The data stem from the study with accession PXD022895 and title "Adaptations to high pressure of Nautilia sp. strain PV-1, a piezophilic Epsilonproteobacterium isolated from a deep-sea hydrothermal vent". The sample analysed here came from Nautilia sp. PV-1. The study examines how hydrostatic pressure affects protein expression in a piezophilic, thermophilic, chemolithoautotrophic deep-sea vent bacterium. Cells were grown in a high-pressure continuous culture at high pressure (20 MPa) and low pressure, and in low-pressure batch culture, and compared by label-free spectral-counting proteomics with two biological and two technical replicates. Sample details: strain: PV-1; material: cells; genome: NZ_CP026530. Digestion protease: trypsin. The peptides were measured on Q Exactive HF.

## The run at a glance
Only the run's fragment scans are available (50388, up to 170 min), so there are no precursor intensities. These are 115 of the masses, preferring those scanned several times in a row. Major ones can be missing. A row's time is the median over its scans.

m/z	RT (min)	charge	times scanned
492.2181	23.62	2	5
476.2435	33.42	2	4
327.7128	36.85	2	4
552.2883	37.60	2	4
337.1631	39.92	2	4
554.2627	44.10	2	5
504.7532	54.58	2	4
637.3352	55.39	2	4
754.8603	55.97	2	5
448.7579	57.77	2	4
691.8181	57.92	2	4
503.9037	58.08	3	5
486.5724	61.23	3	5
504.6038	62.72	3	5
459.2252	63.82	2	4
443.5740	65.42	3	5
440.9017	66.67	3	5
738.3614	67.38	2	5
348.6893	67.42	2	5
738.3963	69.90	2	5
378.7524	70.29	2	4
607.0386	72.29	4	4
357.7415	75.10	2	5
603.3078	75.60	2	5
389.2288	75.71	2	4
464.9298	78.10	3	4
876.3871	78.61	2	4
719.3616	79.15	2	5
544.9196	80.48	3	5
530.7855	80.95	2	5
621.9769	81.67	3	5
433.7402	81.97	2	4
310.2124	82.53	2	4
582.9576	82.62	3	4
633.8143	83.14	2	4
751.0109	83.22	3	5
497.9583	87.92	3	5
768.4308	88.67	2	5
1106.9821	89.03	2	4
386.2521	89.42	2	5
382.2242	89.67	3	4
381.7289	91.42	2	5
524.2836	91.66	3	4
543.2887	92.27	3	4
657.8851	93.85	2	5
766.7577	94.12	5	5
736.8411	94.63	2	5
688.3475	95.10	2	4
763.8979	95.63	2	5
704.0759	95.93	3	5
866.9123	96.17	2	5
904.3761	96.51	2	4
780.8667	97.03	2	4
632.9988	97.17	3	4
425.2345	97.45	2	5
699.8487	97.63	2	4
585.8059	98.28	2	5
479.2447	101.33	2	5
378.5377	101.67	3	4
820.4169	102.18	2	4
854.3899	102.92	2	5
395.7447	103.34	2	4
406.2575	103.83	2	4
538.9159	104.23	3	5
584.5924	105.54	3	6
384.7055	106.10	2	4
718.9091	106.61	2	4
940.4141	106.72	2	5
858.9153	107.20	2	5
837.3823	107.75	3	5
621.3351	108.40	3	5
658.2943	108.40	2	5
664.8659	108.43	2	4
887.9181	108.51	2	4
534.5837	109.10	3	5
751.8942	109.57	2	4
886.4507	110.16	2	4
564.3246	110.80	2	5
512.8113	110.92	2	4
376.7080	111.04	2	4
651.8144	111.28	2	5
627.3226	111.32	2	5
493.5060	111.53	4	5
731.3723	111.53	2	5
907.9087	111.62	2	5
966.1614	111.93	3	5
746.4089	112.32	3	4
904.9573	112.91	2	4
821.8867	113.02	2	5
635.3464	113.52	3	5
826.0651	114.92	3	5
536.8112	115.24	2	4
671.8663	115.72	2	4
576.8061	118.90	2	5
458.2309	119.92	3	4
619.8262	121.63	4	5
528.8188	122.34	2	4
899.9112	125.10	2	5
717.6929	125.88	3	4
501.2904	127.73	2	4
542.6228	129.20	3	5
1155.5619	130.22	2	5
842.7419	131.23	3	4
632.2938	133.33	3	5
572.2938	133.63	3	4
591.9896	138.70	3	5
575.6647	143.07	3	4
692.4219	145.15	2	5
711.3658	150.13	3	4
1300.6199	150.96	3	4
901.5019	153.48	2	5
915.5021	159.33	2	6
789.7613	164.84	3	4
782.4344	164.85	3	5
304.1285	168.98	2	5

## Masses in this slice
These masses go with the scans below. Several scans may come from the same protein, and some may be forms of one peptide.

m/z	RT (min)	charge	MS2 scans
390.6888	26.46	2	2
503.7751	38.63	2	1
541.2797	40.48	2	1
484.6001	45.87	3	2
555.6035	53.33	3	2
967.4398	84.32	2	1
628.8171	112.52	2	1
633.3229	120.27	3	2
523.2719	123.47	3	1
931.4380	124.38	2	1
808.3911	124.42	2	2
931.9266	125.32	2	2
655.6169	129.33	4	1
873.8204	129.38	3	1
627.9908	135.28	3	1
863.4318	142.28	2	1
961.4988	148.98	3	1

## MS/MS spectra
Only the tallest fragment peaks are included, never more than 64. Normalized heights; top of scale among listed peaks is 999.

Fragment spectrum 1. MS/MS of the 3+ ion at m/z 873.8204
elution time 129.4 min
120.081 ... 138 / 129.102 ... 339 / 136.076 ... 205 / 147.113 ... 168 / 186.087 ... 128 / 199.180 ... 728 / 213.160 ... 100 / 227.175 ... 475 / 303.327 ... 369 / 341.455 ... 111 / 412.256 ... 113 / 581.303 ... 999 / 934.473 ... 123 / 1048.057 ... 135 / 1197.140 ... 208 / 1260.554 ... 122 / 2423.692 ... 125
Peptide candidates:
1. ILANLTNQQLVVKDDFLIPEHAK (60%)
Protein: Competence/damage-inducible domain protein (NAMH_0694, B9L8Z7, Nautilia profundicola), if the peptide is right
Peak annotations:
  120.08 immonium F
  129.10 y1-H2O
  147.11 y1
  186.09 AN internal
  199.18 a2
  213.16 LV internal
  227.18 b2
  412.26 b4
  581.30 y5
  1048.06 y18++
  1197.14 y21++

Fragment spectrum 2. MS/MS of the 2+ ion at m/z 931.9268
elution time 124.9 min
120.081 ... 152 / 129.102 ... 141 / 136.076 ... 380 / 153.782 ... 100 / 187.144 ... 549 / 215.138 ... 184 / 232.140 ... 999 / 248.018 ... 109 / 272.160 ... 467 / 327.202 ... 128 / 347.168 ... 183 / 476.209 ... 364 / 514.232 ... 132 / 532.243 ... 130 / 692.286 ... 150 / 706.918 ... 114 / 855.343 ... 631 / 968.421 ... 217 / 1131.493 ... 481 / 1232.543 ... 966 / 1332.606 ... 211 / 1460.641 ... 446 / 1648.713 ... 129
Peptide candidates:
1. TLGMEVTYLYTDEN(+0.98)GR (99%)
Protein: cysteine desulfurase (NAMH_0812, B9L9A7, Nautilia profundicola)
Peak annotations:
  136.08 immonium Y
  187.14 a2
  215.14 b2
  232.14 y2
  272.16 b3
  347.17 y3
  476.21 y4
  514.23 b5-H2O
  532.24 b5
  692.29 y6
  855.34 y7
  968.42 y8
  1131.49 y9
  1232.54 y10
  1460.64 y12
  1648.71 y14

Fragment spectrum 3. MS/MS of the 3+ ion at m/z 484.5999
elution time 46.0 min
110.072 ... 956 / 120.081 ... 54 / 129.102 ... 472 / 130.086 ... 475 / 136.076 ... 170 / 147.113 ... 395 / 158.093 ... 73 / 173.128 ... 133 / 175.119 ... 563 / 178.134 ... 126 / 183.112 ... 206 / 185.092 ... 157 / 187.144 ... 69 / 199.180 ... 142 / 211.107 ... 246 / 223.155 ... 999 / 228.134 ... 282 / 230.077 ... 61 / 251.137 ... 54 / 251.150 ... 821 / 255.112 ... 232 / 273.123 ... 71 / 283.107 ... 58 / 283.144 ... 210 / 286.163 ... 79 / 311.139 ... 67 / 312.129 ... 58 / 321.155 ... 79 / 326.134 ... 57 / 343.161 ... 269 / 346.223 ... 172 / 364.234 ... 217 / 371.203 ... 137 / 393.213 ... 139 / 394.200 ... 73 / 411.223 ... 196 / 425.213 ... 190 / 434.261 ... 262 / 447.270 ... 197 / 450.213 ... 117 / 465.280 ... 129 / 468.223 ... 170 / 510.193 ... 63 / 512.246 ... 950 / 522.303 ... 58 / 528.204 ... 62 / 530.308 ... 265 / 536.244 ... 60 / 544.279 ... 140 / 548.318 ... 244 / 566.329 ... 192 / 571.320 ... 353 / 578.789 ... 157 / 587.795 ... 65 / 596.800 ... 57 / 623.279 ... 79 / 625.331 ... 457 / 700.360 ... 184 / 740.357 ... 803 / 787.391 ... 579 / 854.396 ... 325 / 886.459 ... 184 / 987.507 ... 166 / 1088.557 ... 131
Peptide candidates:
1. HIITTVSEHSSIK (99%)
Protein: cysteine desulfurase (NAMH_0812, B9L9A7, Nautilia profundicola)
Peak annotations:
  110.07 immonium H
  129.10 y1-H2O
  130.09 y1-NH3
  147.11 y1
  223.16 a2
  251.15 b2
  286.16 y5++
  312.13 HSS internal
  346.22 b3-H2O
  364.23 b3
  394.20 y7++
  434.26 y4
  447.27 b4-H2O
  465.28 b4
  544.28 b10-H2O++
  548.32 b5-H2O
  566.33 b5
  571.32 y5
  587.80 b11-H2O++
  596.80 b11++
  700.36 y6
  787.39 y7
  886.46 y8
  987.51 y9
  1088.56 y10
Probably co-isolated: LNDISYSR [z=2] - y1 175.12, b2 228.13, b3 343.16, y3 425.21, y4 512.25, y5 625.33, y6 740.36, y7 854.40

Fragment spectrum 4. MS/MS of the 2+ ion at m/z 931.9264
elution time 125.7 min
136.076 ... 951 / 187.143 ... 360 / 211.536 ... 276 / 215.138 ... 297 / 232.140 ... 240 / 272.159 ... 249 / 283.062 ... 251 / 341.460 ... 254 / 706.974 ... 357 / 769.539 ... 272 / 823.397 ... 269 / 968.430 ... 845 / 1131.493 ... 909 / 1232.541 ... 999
The same precursor as scan 2. Shared peaks include scan 2's b2, b3, y2, y8, y9 and y10.
Peptide candidates:
1. TLGMEVTYLYTDEN(+0.98)GR (85%)
Protein: cysteine desulfurase (NAMH_0812, B9L9A7, Nautilia profundicola)
Peak annotations:
  136.08 immonium Y
  187.14 a2
  215.14 b2
  232.14 y2
  272.16 b3
  968.43 y8
  1131.49 y9
  1232.54 y10

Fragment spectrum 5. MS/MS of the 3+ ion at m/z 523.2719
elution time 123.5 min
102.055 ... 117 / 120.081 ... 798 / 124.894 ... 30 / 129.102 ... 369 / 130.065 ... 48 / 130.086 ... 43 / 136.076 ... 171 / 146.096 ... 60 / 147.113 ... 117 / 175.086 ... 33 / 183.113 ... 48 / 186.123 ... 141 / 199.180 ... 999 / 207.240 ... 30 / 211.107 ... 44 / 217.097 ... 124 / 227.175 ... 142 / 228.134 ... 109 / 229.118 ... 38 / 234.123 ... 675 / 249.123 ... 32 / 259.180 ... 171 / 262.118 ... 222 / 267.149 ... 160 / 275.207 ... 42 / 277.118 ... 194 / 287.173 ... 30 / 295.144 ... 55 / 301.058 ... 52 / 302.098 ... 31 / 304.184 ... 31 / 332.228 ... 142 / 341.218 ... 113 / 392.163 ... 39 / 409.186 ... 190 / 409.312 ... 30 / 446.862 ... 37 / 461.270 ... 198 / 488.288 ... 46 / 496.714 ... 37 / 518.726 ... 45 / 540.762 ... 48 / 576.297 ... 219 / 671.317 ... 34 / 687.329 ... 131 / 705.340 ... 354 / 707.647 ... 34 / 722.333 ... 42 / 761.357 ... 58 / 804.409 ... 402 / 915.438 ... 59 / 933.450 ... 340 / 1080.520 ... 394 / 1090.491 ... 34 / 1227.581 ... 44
Peptide candidates: no reliable match

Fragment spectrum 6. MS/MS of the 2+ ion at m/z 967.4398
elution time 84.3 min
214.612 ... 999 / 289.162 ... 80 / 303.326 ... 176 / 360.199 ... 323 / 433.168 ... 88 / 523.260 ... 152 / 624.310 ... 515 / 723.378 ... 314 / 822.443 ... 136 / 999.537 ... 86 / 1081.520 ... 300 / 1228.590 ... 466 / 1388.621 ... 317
Peptide candidates:
1. ISGSSNC(+57.02)FDGSVVTYANR (99%)
Protein: Competence/damage-inducible domain protein (NAMH_0694, B9L8Z7, Nautilia profundicola)
Peak annotations:
  289.16 y2
  360.20 y3
  523.26 y4
  624.31 y5
  723.38 y6
  822.44 y7
  1081.52 y10
  1228.59 y11
  1388.62 y12

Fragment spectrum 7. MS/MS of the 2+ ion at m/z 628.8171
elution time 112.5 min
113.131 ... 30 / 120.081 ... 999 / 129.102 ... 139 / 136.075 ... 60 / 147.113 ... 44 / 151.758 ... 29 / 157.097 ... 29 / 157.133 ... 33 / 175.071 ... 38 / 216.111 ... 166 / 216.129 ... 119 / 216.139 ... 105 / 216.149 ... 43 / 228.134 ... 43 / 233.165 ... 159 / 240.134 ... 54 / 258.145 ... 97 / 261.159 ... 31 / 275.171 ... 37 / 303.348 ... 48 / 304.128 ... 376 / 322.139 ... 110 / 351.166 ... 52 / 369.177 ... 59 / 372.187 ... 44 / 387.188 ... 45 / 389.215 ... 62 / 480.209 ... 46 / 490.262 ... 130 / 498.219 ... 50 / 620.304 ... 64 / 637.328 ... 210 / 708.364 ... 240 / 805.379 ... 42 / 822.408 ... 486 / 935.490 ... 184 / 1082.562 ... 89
Peptide candidates:
1. SSFLNAFTNQK (99%)
Protein: Probable GTP-binding protein EngB (engB, B9LAD0, Nautilia profundicola)
Peak annotations:
  120.08 immonium F
  129.10 y1-H2O
  147.11 y1
  175.07 b2
  228.13 LN internal
  233.17 FL-CO internal
  258.15 y2-NH3
  261.16 FL internal
  275.17 y2
  304.13 b3-H2O
  322.14 b3
  372.19 y3-NH3
  389.22 y3
  490.26 y4
  620.30 b6
  637.33 y5
  708.36 y6
  805.38 y7-NH3
  822.41 y7
  935.49 y8
  1082.56 y9

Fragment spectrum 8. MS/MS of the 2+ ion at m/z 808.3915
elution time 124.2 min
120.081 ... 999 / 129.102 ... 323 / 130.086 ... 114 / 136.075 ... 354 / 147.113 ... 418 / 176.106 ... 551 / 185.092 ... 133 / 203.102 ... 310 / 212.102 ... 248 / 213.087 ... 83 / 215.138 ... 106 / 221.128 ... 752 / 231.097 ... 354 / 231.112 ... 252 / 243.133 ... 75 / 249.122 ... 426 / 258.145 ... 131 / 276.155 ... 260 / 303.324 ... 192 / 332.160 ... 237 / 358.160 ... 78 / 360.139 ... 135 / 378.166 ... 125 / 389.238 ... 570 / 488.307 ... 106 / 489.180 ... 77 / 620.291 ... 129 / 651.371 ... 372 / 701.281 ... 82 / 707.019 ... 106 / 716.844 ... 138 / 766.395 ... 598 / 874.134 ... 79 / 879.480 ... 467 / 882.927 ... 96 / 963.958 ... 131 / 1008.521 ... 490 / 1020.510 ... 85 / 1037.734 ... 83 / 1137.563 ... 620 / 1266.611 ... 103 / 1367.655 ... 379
Peptide candidates:
1. FTTEEEIDYVIEK (99%)
Protein: cysteine desulfurase (NAMH_0812, B9L9A7, Nautilia profundicola)
Peak annotations:
  120.08 immonium F
  129.10 y1-H2O
  130.09 y1-NH3
  136.08 immonium Y
  147.11 y1
  185.09 TT-H2O internal
  203.10 TT internal
  213.09 TE-H2O internal
  215.14 EI-CO internal
  221.13 a2
  231.10 TE internal
  231.11 b2-H2O
  243.13 EI internal
  249.12 b2
  258.15 y2-H2O
  276.16 y2
  332.16 b3-H2O
  358.16 EID internal
  360.14 TEE internal
  378.17 DYV internal
  389.24 y3
  488.31 y4
  489.18 TEEE internal
  651.37 y5
  766.40 y6
  879.48 y7
  1008.52 y8
  1137.56 y9
  1266.61 y10
  1367.66 y11

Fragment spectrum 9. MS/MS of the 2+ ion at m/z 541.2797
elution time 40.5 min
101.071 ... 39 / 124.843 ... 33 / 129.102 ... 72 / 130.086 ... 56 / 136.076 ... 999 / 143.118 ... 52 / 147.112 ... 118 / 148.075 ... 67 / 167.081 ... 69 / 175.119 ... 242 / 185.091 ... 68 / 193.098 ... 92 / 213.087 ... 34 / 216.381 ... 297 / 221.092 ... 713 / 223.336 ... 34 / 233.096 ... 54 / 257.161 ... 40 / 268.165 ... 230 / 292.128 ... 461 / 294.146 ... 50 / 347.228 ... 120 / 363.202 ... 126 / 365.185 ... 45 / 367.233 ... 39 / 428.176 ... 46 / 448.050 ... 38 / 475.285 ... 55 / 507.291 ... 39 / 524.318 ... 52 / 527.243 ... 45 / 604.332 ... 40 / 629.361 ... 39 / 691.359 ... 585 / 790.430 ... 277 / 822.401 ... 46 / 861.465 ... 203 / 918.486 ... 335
Peptide candidates:
1. YGAVSEQTVK (99%)
Protein: Competence/damage-inducible domain protein (NAMH_0694, B9L8Z7, Nautilia profundicola)
Peak annotations:
  101.07 immonium Q
  129.10 y1-H2O
  130.09 y1-NH3
  136.08 immonium Y
  147.11 y1
  193.10 a2
  221.09 b2
  292.13 b3
  347.23 y3
  475.29 y4
  604.33 y5
  691.36 y6
  790.43 y7
  861.47 y8
  918.49 y9

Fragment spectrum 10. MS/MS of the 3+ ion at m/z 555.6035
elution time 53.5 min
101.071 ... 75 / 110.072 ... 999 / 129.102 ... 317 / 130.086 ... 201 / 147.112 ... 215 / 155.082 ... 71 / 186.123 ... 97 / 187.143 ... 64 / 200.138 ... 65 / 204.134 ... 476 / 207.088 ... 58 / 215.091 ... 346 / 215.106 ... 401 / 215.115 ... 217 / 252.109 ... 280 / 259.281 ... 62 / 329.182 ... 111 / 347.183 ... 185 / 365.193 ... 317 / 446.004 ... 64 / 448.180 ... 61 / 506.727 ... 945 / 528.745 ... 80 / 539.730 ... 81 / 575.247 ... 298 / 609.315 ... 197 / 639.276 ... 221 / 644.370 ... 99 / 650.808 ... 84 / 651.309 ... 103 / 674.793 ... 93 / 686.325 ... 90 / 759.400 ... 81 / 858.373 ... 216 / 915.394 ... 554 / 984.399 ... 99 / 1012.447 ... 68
Peptide candidates:
1. HNIPFHC(+57.02)DGAQAIGK (99%)
Protein: cysteine desulfurase (NAMH_0812, B9L9A7, Nautilia profundicola)
Peak annotations:
  101.07 immonium Q
  110.07 immonium H
  129.10 y1-H2O
  130.09 y1-NH3
  147.11 y1
  186.12 y2-H2O
  204.13 y2
  252.11 b2
  347.18 b3-H2O
  365.19 b3
  528.75 y10++
  539.73 b9++
  575.25 b10++
  609.32 b5
  639.28 b11++
  644.37 y7
  650.81 y12++
  651.31 y12++ iso1
  674.79 b12++
  759.40 y8

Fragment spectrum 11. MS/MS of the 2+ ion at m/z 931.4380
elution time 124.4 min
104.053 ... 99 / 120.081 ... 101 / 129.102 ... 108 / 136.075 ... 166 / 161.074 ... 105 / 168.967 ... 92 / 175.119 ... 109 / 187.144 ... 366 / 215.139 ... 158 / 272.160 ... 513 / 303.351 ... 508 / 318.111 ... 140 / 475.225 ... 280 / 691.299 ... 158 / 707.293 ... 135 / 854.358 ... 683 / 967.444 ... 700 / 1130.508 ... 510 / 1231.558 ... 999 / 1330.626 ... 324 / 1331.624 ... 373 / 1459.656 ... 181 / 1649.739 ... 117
Against scan 4, the neutral mass is about 0.98 Da lighter. The peaks in common include that scan's b2 and b3. Moved by the same mass: that scan's y8 to 967.44, y9 to 1130.51, y10 to 1231.56.
Peptide candidates:
1. TLGMEVTYLYTDENGR (99%)
Protein: cysteine desulfurase (NAMH_0812, B9L9A7, Nautilia profundicola)
Peak annotations:
  104.05 immonium M
  136.08 immonium Y
  175.12 y1
  187.14 a2
  215.14 b2
  272.16 b3
  318.11 GME internal
  475.23 y4
  691.30 y6
  854.36 y7
  967.44 y8
  1130.51 y9
  1231.56 y10
  1330.63 y11
  1331.62 y11 iso1
  1459.66 y12

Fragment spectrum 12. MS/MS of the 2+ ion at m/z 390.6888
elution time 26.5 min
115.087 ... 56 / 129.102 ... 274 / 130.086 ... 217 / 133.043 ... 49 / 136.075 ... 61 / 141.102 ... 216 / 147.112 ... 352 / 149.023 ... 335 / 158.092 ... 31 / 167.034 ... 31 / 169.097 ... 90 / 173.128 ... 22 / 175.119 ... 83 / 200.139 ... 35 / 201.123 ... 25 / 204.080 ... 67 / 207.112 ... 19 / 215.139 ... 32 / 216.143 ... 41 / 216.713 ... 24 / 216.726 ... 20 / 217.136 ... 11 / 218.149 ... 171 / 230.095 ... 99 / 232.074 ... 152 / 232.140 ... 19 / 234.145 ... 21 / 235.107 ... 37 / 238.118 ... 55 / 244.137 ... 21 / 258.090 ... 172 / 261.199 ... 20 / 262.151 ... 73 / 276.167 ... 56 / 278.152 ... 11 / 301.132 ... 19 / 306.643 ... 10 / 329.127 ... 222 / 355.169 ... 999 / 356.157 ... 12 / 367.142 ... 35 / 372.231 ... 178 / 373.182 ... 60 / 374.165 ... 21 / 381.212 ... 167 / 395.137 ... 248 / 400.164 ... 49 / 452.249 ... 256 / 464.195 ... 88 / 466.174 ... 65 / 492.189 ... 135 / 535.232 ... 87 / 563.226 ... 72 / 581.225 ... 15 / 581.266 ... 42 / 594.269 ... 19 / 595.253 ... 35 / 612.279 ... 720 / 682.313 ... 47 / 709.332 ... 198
Peptide candidates:
1. APC(+57.02)AYAK (99%)
Protein: cysteine desulfurase (NAMH_0812, B9L9A7, Nautilia profundicola)
Peak annotations:
  129.10 y1-H2O
  130.09 y1-NH3
  133.04 immonium C(cam)
  136.08 immonium Y
  141.10 a2
  147.11 y1
  169.10 b2
  200.14 y2-H2O
  201.12 y2-NH3
  204.08 C(+57.02)A-CO internal
  207.11 AY-CO internal
  218.15 y2
  230.10 PC(+57.02)-CO internal
  232.07 C(+57.02)A internal
  235.11 AY internal
  258.09 PC(+57.02) internal
  301.13 a3
  306.64 y5++
  329.13 b3
  355.17 y6++
  381.21 y3
  395.14 C(+57.02)AY internal
  400.16 b4
  452.25 y4
  466.17 C(+57.02)AYA internal
  492.19 PC(+57.02)AY internal
  535.23 a5
  563.23 b5
  595.25 y5-NH3
  612.28 y5
  709.33 y6

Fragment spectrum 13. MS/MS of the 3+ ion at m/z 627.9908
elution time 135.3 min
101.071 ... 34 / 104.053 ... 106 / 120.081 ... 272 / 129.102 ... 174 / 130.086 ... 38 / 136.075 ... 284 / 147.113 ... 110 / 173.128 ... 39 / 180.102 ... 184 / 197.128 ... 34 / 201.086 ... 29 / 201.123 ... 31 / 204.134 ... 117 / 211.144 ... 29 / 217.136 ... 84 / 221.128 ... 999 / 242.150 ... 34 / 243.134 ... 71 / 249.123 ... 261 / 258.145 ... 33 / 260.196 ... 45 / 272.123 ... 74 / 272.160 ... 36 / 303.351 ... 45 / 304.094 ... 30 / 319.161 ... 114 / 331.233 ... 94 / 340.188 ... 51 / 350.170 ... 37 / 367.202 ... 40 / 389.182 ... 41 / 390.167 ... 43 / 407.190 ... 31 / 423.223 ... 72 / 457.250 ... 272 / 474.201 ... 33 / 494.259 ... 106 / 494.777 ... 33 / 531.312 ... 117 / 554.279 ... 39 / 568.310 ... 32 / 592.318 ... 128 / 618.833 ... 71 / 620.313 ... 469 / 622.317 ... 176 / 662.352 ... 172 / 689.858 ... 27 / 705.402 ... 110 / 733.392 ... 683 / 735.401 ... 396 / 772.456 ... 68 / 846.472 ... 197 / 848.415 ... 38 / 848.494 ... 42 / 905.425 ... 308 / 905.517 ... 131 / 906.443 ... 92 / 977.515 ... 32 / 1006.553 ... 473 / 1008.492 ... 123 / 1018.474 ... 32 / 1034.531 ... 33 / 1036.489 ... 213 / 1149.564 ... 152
Peptide candidates:
1. RGGSVYLN(+0.98)GMIAMAEALK (98%)
Protein: cysteine desulfurase (NAMH_0812, B9L9A7, Nautilia profundicola)
Peak annotations:
  104.05 immonium M
  129.10 y1-H2O
  130.09 y1-NH3
  136.08 immonium Y
  147.11 y1
  260.20 y2
  272.12 AEA internal
  304.09 N(+0.98)GM internal
  331.23 y3
  350.17 SVY internal
  367.20 b7++
  407.19 GSVY internal
  457.25 b5
  531.31 y5
  592.32 a6
  620.31 b6
  622.32 precursor-NH3+++
  662.35 y6
  705.40 a7
  733.39 b7
  846.47 y8
  848.42 b8
  977.52 y9
  1008.49 a10
  1018.47 b10-H2O
  1034.53 y10
  1036.49 b10
  1149.56 b11

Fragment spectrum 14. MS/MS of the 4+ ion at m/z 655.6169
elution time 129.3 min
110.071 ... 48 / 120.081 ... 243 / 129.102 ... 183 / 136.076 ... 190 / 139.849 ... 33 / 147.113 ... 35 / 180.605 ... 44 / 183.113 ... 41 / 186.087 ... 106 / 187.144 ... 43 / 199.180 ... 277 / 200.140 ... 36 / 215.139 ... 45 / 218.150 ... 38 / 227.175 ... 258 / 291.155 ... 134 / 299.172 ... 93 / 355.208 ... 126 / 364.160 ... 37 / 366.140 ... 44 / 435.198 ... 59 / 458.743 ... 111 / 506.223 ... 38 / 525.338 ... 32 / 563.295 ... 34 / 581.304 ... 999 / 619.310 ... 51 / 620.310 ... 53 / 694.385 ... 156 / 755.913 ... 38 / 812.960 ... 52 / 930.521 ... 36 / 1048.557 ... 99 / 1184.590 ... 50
Peptide candidates:
1. ILANLTNQQLVVKDDFLIPEHAK (90%)
Protein: Competence/damage-inducible domain protein (NAMH_0694, B9L8Z7, Nautilia profundicola)
Peak annotations:
  110.07 immonium H
  120.08 immonium F
  129.10 y1-H2O
  147.11 y1
  186.09 AN internal
  187.14 LT-CO internal
  199.18 a2
  200.14 y2-H2O
  215.14 LT internal
  218.15 y2
  227.18 b2
  291.16 y5++
  299.17 LAN internal
  355.21 y3
  364.16 PEH internal
  435.20 PEHA internal
  506.22 KDDF internal
  525.34 b5
  563.30 y5-H2O
  581.30 y5
  694.39 y6
  755.91 y13++
  1184.59 y10

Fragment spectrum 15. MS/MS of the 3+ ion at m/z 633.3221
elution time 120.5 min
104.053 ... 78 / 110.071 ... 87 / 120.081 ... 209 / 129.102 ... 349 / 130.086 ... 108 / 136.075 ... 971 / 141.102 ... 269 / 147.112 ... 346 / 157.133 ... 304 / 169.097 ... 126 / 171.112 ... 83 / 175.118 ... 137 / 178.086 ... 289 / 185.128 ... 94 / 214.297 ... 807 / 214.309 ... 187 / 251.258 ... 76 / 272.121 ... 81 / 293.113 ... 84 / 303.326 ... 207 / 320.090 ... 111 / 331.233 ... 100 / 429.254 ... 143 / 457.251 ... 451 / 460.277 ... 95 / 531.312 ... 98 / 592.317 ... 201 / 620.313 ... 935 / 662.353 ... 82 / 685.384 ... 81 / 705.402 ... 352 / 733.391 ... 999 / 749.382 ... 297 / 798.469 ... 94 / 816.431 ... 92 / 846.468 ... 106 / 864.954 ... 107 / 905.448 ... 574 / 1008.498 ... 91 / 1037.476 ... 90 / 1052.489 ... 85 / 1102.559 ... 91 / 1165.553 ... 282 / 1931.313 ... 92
Compared with scan 13, this peptide measures about 15.99 Da heavier. The peaks in common include scan 13's b5, b6, b7, y1, y3, y5, y6 and y8. Shifted by that mass: scan 13's b10 to 1052.49, b11 to 1165.55.
Peptide candidates:
1. RGGSVYLN(+0.98)GM(+15.99)IAMAEALK (95%)
Protein: cysteine desulfurase (NAMH_0812, B9L9A7, Nautilia profundicola)
Peak annotations:
  104.05 immonium M
  129.10 y1-H2O
  130.09 y1-NH3
  136.08 immonium Y
  147.11 y1
  157.13 IA-CO internal
  185.13 IA internal
  272.12 AEA internal
  320.09 N(+0.98)GM(+15.99) internal
  331.23 y3
  429.25 a5
  457.25 b5
  460.28 y4
  531.31 y5
  592.32 a6
  620.31 b6
  662.35 y6
  705.40 a7
  733.39 b7
  846.47 y8
  905.45 b9
  1052.49 b10
  1165.55 b11

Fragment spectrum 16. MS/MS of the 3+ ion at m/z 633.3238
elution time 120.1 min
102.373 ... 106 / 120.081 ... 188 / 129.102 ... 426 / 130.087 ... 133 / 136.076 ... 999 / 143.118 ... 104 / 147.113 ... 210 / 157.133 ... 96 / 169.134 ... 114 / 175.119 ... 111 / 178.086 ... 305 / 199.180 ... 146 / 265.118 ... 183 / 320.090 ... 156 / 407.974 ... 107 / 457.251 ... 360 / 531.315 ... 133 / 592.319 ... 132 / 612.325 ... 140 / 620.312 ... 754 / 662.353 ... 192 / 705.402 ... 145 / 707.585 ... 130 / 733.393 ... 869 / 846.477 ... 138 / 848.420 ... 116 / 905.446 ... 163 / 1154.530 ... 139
Same precursor as scan 15 and at about the same time. Recurring here: that scan's b5, b6, b7, b9, y1, y5, y6 and y8.
Peptide candidates:
1. RGGSVYLN(+0.98)GM(+15.99)IAMAEALK (90%)
Protein: cysteine desulfurase (NAMH_0812, B9L9A7, Nautilia profundicola)
Peak annotations:
  129.10 y1-H2O
  130.09 y1-NH3
  136.08 immonium Y
  147.11 y1
  320.09 N(+0.98)GM(+15.99) internal
  457.25 b5
  531.32 y5
  592.32 a6
  620.31 b6
  662.35 y6
  705.40 a7
  733.39 b7
  846.48 y8
  848.42 b8
  905.45 b9

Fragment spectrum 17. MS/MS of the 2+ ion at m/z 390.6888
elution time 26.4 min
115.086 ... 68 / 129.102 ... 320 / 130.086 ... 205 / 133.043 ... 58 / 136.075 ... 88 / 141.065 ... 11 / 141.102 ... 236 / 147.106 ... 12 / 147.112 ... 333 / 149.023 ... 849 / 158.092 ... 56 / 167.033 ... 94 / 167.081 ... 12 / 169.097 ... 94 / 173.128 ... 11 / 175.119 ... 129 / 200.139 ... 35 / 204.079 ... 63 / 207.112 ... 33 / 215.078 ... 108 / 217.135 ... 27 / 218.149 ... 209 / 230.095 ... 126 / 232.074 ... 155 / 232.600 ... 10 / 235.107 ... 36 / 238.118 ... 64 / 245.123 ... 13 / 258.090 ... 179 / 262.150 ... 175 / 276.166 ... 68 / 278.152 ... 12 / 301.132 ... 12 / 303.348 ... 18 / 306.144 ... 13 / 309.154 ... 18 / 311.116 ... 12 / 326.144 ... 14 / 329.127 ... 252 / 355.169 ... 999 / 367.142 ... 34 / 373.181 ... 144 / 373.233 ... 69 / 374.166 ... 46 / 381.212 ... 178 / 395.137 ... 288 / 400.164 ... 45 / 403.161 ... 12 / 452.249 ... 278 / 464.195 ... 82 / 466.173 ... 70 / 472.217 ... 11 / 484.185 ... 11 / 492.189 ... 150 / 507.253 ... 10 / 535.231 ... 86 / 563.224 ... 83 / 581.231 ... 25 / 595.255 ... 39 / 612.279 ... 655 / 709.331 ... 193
Same precursor as scan 12 and at about the same time. The peaks in common include scan 12's b5, y1, y2, y3, y4, y5, y6 and y6++.
Peptide candidates:
1. APC(+57.02)AYAK (99%)
Protein: cysteine desulfurase (NAMH_0812, B9L9A7, Nautilia profundicola)
Peak annotations:
  129.10 y1-H2O
  130.09 y1-NH3
  133.04 immonium C(cam)
  136.08 immonium Y
  141.10 a2
  147.11 y1
  169.10 b2
  200.14 y2-H2O
  204.08 C(+57.02)A-CO internal
  207.11 AY-CO internal
  218.15 y2
  230.10 PC(+57.02)-CO internal
  232.07 C(+57.02)A internal
  235.11 AY internal
  258.09 PC(+57.02) internal
  301.13 a3
  306.14 AYA internal
  311.12 b3-H2O
  329.13 b3
  355.17 y6++
  381.21 y3
  395.14 C(+57.02)AY internal
  400.16 b4
  452.25 y4
  466.17 C(+57.02)AYA internal
  492.19 PC(+57.02)AY internal
  535.23 a5
  563.22 b5
  595.26 y5-NH3
  612.28 y5
  709.33 y6

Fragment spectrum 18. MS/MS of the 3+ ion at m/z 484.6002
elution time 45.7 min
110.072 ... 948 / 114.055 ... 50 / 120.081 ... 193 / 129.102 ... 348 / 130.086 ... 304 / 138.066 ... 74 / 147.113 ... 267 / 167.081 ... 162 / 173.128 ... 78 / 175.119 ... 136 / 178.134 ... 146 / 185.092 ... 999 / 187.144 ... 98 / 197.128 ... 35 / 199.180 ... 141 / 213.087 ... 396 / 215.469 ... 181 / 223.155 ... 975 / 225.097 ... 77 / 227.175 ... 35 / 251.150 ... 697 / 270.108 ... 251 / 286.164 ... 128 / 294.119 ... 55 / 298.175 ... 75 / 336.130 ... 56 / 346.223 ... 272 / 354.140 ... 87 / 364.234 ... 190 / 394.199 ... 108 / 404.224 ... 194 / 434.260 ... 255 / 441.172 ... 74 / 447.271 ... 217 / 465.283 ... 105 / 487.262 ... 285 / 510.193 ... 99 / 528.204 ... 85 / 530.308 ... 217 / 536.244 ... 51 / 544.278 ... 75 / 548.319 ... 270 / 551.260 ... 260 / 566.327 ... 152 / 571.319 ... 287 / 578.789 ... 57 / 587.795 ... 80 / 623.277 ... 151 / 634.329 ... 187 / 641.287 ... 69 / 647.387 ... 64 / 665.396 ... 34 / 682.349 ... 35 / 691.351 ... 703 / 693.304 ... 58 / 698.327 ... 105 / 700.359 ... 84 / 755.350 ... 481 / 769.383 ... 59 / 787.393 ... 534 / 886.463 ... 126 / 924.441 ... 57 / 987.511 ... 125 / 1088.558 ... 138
The same precursor as scan 3 and at about the same time. The peaks in common include scan 3's y5, y5++, y6, y7, y7++, y8, y9 and y10.
Peptide candidates:
1. HIITTVSEHSSIK (99%)
Protein: cysteine desulfurase (NAMH_0812, B9L9A7, Nautilia profundicola)
Peak annotations:
  110.07 immonium H
  129.10 y1-H2O
  130.09 y1-NH3
  147.11 y1
  199.18 II-CO internal
  223.16 a2
  225.10 HS internal
  227.18 II internal
  251.15 b2
  286.16 y5++
  336.13 SEH-H2O internal
  346.22 b3-H2O
  354.14 SEH internal
  364.23 b3
  394.20 y7++
  434.26 y4
  441.17 SEHS internal
  447.27 b4-H2O
  465.28 b4
  544.28 b10-H2O++
  548.32 b5-H2O
  566.33 b5
  571.32 y5
  587.80 b11-H2O++
  647.39 b6-H2O
  665.40 b6
  682.35 y6-H2O
  700.36 y6
  769.38 y7-H2O
  787.39 y7
  886.46 y8
  987.51 y9
  1088.56 y10

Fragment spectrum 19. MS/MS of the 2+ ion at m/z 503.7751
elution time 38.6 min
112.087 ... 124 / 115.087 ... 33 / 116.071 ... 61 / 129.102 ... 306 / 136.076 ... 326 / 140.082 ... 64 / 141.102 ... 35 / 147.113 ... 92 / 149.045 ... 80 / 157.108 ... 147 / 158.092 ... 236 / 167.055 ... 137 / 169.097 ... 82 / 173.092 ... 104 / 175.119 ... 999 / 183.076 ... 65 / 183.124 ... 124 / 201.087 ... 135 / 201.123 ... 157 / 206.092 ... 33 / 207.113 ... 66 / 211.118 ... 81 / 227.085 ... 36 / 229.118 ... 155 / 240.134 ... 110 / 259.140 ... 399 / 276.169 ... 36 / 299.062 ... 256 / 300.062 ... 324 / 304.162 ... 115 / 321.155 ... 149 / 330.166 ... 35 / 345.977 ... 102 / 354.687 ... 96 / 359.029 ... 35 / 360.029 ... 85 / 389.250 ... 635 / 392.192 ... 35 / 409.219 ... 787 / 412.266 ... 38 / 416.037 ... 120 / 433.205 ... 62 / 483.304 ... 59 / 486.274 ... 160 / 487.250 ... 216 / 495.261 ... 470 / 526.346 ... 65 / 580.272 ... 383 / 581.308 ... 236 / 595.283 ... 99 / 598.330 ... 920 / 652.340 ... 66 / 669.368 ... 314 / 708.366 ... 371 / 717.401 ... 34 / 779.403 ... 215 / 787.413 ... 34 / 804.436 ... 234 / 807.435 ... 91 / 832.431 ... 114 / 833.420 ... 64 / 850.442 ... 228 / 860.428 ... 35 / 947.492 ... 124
Peptide candidates:
1. RAAIADAYR (99%)
Protein: Lipoprotein required for motility (NAMH_0665, B9L8W9, Nautilia profundicola)
Peak annotations:
  112.09 immonium R-NH3
  136.08 immonium Y
  157.11 y1-H2O
  158.09 y1-NH3
  175.12 y1
  211.12 b2-NH3
  321.16 y2-NH3
  354.69 y6++
  392.19 y3-NH3
  409.22 y3
  412.27 b4
  483.30 b5
  495.26 precursor-NH3++
  581.31 b6-NH3
  595.28 y5
  598.33 b6
  652.34 b7-NH3
  669.37 b7
  708.37 y6
  779.40 y7
  804.44 a8
  832.43 b8
  833.42 y8-NH3
  850.44 y8

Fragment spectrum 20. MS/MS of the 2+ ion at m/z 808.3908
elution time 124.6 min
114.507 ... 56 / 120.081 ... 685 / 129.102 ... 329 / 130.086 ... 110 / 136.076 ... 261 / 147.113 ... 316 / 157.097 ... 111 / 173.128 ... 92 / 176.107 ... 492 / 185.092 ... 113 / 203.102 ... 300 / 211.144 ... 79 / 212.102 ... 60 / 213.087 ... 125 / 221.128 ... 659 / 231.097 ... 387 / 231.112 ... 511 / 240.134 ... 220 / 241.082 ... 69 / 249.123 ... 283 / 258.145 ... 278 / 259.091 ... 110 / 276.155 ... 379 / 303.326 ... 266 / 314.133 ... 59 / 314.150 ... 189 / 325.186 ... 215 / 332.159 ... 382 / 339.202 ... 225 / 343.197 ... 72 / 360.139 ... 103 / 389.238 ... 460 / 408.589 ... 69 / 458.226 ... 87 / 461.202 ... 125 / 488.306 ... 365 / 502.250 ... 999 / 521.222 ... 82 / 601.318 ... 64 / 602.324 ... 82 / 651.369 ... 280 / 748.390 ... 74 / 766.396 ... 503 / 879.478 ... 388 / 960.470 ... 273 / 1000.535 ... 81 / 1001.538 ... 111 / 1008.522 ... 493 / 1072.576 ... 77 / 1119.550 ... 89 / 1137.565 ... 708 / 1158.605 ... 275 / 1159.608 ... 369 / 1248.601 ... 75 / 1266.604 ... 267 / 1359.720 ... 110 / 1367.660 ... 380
The same precursor as scan 8 and at about the same time. The peaks in common include that scan's y4, y5, y6, y7, y8, y9, y10 and y11.
Peptide candidates:
1. FTTEEEIDYVIEK (99%)
Protein: cysteine desulfurase (NAMH_0812, B9L9A7, Nautilia profundicola)
Peak annotations:
  120.08 immonium F
  129.10 y1-H2O
  130.09 y1-NH3
  136.08 immonium Y
  147.11 y1
  185.09 TT-H2O internal
  203.10 TT internal
  213.09 TE-H2O internal
  221.13 a2
  231.10 TE internal
  231.11 b2-H2O
  241.08 EE-H2O internal
  249.12 b2
  258.15 y2-H2O
  259.09 EE internal
  276.16 y2
  332.16 b3-H2O
  360.14 TEE internal
  389.24 y3
  461.20 b4-H2O
  488.31 y4
  521.22 EIDY internal
  651.37 y5
  748.39 y6-H2O
  766.40 y6
  879.48 y7
  1008.52 y8
  1119.55 y9-H2O
  1137.57 y9
  1248.60 y10-H2O
  1266.60 y10
  1367.66 y11

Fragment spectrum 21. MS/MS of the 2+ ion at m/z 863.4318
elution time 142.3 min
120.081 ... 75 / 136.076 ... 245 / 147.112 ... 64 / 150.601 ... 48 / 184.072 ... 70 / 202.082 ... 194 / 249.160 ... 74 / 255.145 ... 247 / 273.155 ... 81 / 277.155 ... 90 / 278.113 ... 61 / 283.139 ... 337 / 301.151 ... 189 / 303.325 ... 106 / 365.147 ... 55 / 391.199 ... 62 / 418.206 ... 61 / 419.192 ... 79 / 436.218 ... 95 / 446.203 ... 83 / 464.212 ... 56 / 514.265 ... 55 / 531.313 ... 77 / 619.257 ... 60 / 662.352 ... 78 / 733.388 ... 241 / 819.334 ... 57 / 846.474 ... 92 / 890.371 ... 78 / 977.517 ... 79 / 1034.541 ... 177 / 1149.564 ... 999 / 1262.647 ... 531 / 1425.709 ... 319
Compared with scan 13, this peptide measures about 156.10 Da lighter. Recurring here: that scan's y1, y5, y6, y8, y9 and y10. Moved by the same mass: that scan's b5 to 301.15 (b4 here), b6 to 464.21 (b5 here).
Peptide candidates:
1. GGSVYLN(+0.98)GMIAMAEALK (99%)
Protein: cysteine desulfurase (NAMH_0812, B9L9A7, Nautilia profundicola)
Peak annotations:
  136.08 immonium Y
  147.11 y1
  184.07 b3-H2O
  202.08 b3
  249.16 YL-CO internal
  273.16 a4
  277.16 YL internal
  283.14 b4-H2O
  301.15 b4
  436.22 a5
  446.20 b5-H2O
  464.21 b5
  531.31 y5
  662.35 y6
  733.39 y7
  846.47 y8
  977.52 y9
  1034.54 y10
  1149.56 y11
  1262.65 y12
  1425.71 y13

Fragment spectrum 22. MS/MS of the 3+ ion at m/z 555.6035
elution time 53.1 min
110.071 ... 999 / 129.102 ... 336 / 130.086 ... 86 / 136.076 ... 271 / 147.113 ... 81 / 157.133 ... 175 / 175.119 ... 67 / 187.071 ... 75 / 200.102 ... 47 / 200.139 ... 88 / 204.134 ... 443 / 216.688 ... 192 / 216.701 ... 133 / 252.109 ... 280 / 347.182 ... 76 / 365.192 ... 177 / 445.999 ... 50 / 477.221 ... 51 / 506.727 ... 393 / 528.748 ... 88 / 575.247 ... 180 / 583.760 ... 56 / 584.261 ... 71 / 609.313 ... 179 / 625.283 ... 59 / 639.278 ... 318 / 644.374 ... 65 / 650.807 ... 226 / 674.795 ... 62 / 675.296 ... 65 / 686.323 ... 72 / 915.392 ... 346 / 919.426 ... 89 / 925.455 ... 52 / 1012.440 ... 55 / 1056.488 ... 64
The same precursor as scan 10 and at about the same time. Shared peaks include scan 10's b10++, b11++, b12++, y1, y2, y7, y10++ and y12++.
Peptide candidates:
1. HNIPFHC(+57.02)DGAQAIGK (99%)
Protein: cysteine desulfurase (NAMH_0812, B9L9A7, Nautilia profundicola)
Peak annotations:
  110.07 immonium H
  129.10 y1-H2O
  130.09 y1-NH3
  147.11 y1
  200.10 AQ internal
  204.13 y2
  252.11 b2
  347.18 b3-H2O
  365.19 b3
  528.75 y10++
  575.25 b10++
  609.31 b5
  639.28 b11++
  644.37 y7
  650.81 y12++
  674.80 b12++
  675.30 b12++ iso1
  919.43 y9
  1056.49 y10

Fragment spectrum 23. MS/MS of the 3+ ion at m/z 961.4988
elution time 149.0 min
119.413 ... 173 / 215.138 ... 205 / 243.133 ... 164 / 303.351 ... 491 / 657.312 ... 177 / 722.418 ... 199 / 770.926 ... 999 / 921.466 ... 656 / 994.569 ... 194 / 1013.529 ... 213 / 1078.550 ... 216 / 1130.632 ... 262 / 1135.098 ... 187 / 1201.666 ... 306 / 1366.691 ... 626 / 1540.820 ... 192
Peptide candidates:
1. LEGSEVLEALGEDPEIAHTGIIFSLSR (90%)
Protein: cysteine desulfurase (NAMH_0812, B9L9A7, Nautilia profundicola)
Peak annotations:
  215.14 a2
  243.13 b2
  722.42 y6
  770.93 y14++
  921.47 y17++
  1013.53 y19++
  1130.63 y10
  1201.67 y11

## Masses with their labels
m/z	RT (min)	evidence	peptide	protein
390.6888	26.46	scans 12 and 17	APC(+57.02)AYAK	cysteine desulfurase (B9L9A7)
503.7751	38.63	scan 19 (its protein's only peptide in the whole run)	RAAIADAYR	Lipoprotein required for motility (B9L8W9) (rests on one peptide)
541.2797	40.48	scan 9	YGAVSEQTVK	Competence/damage-inducible domain protein (B9L8Z7)
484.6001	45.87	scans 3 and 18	HIITTVSEHSSIK	cysteine desulfurase (B9L9A7)
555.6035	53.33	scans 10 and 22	HNIPFHC(+57.02)DGAQAIGK	cysteine desulfurase (B9L9A7)
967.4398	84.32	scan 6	ISGSSNC(+57.02)FDGSVVTYANR	Competence/damage-inducible domain protein (B9L8Z7)
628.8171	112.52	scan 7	SSFLNAFTNQK	engB
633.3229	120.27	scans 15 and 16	RGGSVYLN(+0.98)GM(+15.99)IAMAEALK	cysteine desulfurase (B9L9A7)
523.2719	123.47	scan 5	unassigned	-
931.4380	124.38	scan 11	TLGMEVTYLYTDENGR	cysteine desulfurase (B9L9A7)
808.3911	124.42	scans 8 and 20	FTTEEEIDYVIEK	cysteine desulfurase (B9L9A7)
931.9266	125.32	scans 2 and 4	TLGMEVTYLYTDEN(+0.98)GR	cysteine desulfurase (B9L9A7)
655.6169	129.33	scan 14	ILANLTNQQLVVKDDFLIPEHAK	Competence/damage-inducible domain protein (B9L8Z7)
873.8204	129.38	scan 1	ILANLTNQQLVVKDDFLIPEHAK (uncertain)	Competence/damage-inducible domain protein (B9L8Z7), if the peptide is right
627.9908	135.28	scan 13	RGGSVYLN(+0.98)GMIAMAEALK	cysteine desulfurase (B9L9A7)
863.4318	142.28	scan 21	GGSVYLN(+0.98)GMIAMAEALK	cysteine desulfurase (B9L9A7)
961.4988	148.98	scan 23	LEGSEVLEALGEDPEIAHTGIIFSLSR	cysteine desulfurase (B9L9A7)

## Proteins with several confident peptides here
- Scans 2, 3, 4, 8, 10, 11, 12, 13, 15, 16, 17, 18, 20, 21, 22 and 23: 8 peptides of cysteine desulfurase (NAMH_0812, B9L9A7, Nautilia profundicola). These scans cover residues 93-128, 170-184, 235-252 and 330-369 of its 390 residues.
- Scans 6, 9 and 14: 3 peptides of Competence/damage-inducible domain protein (NAMH_0694, B9L8Z7, Nautilia profundicola). These scans cover residues 60-82, 211-228 and 244-253 of its 336 residues. Scan 1 may belong here too.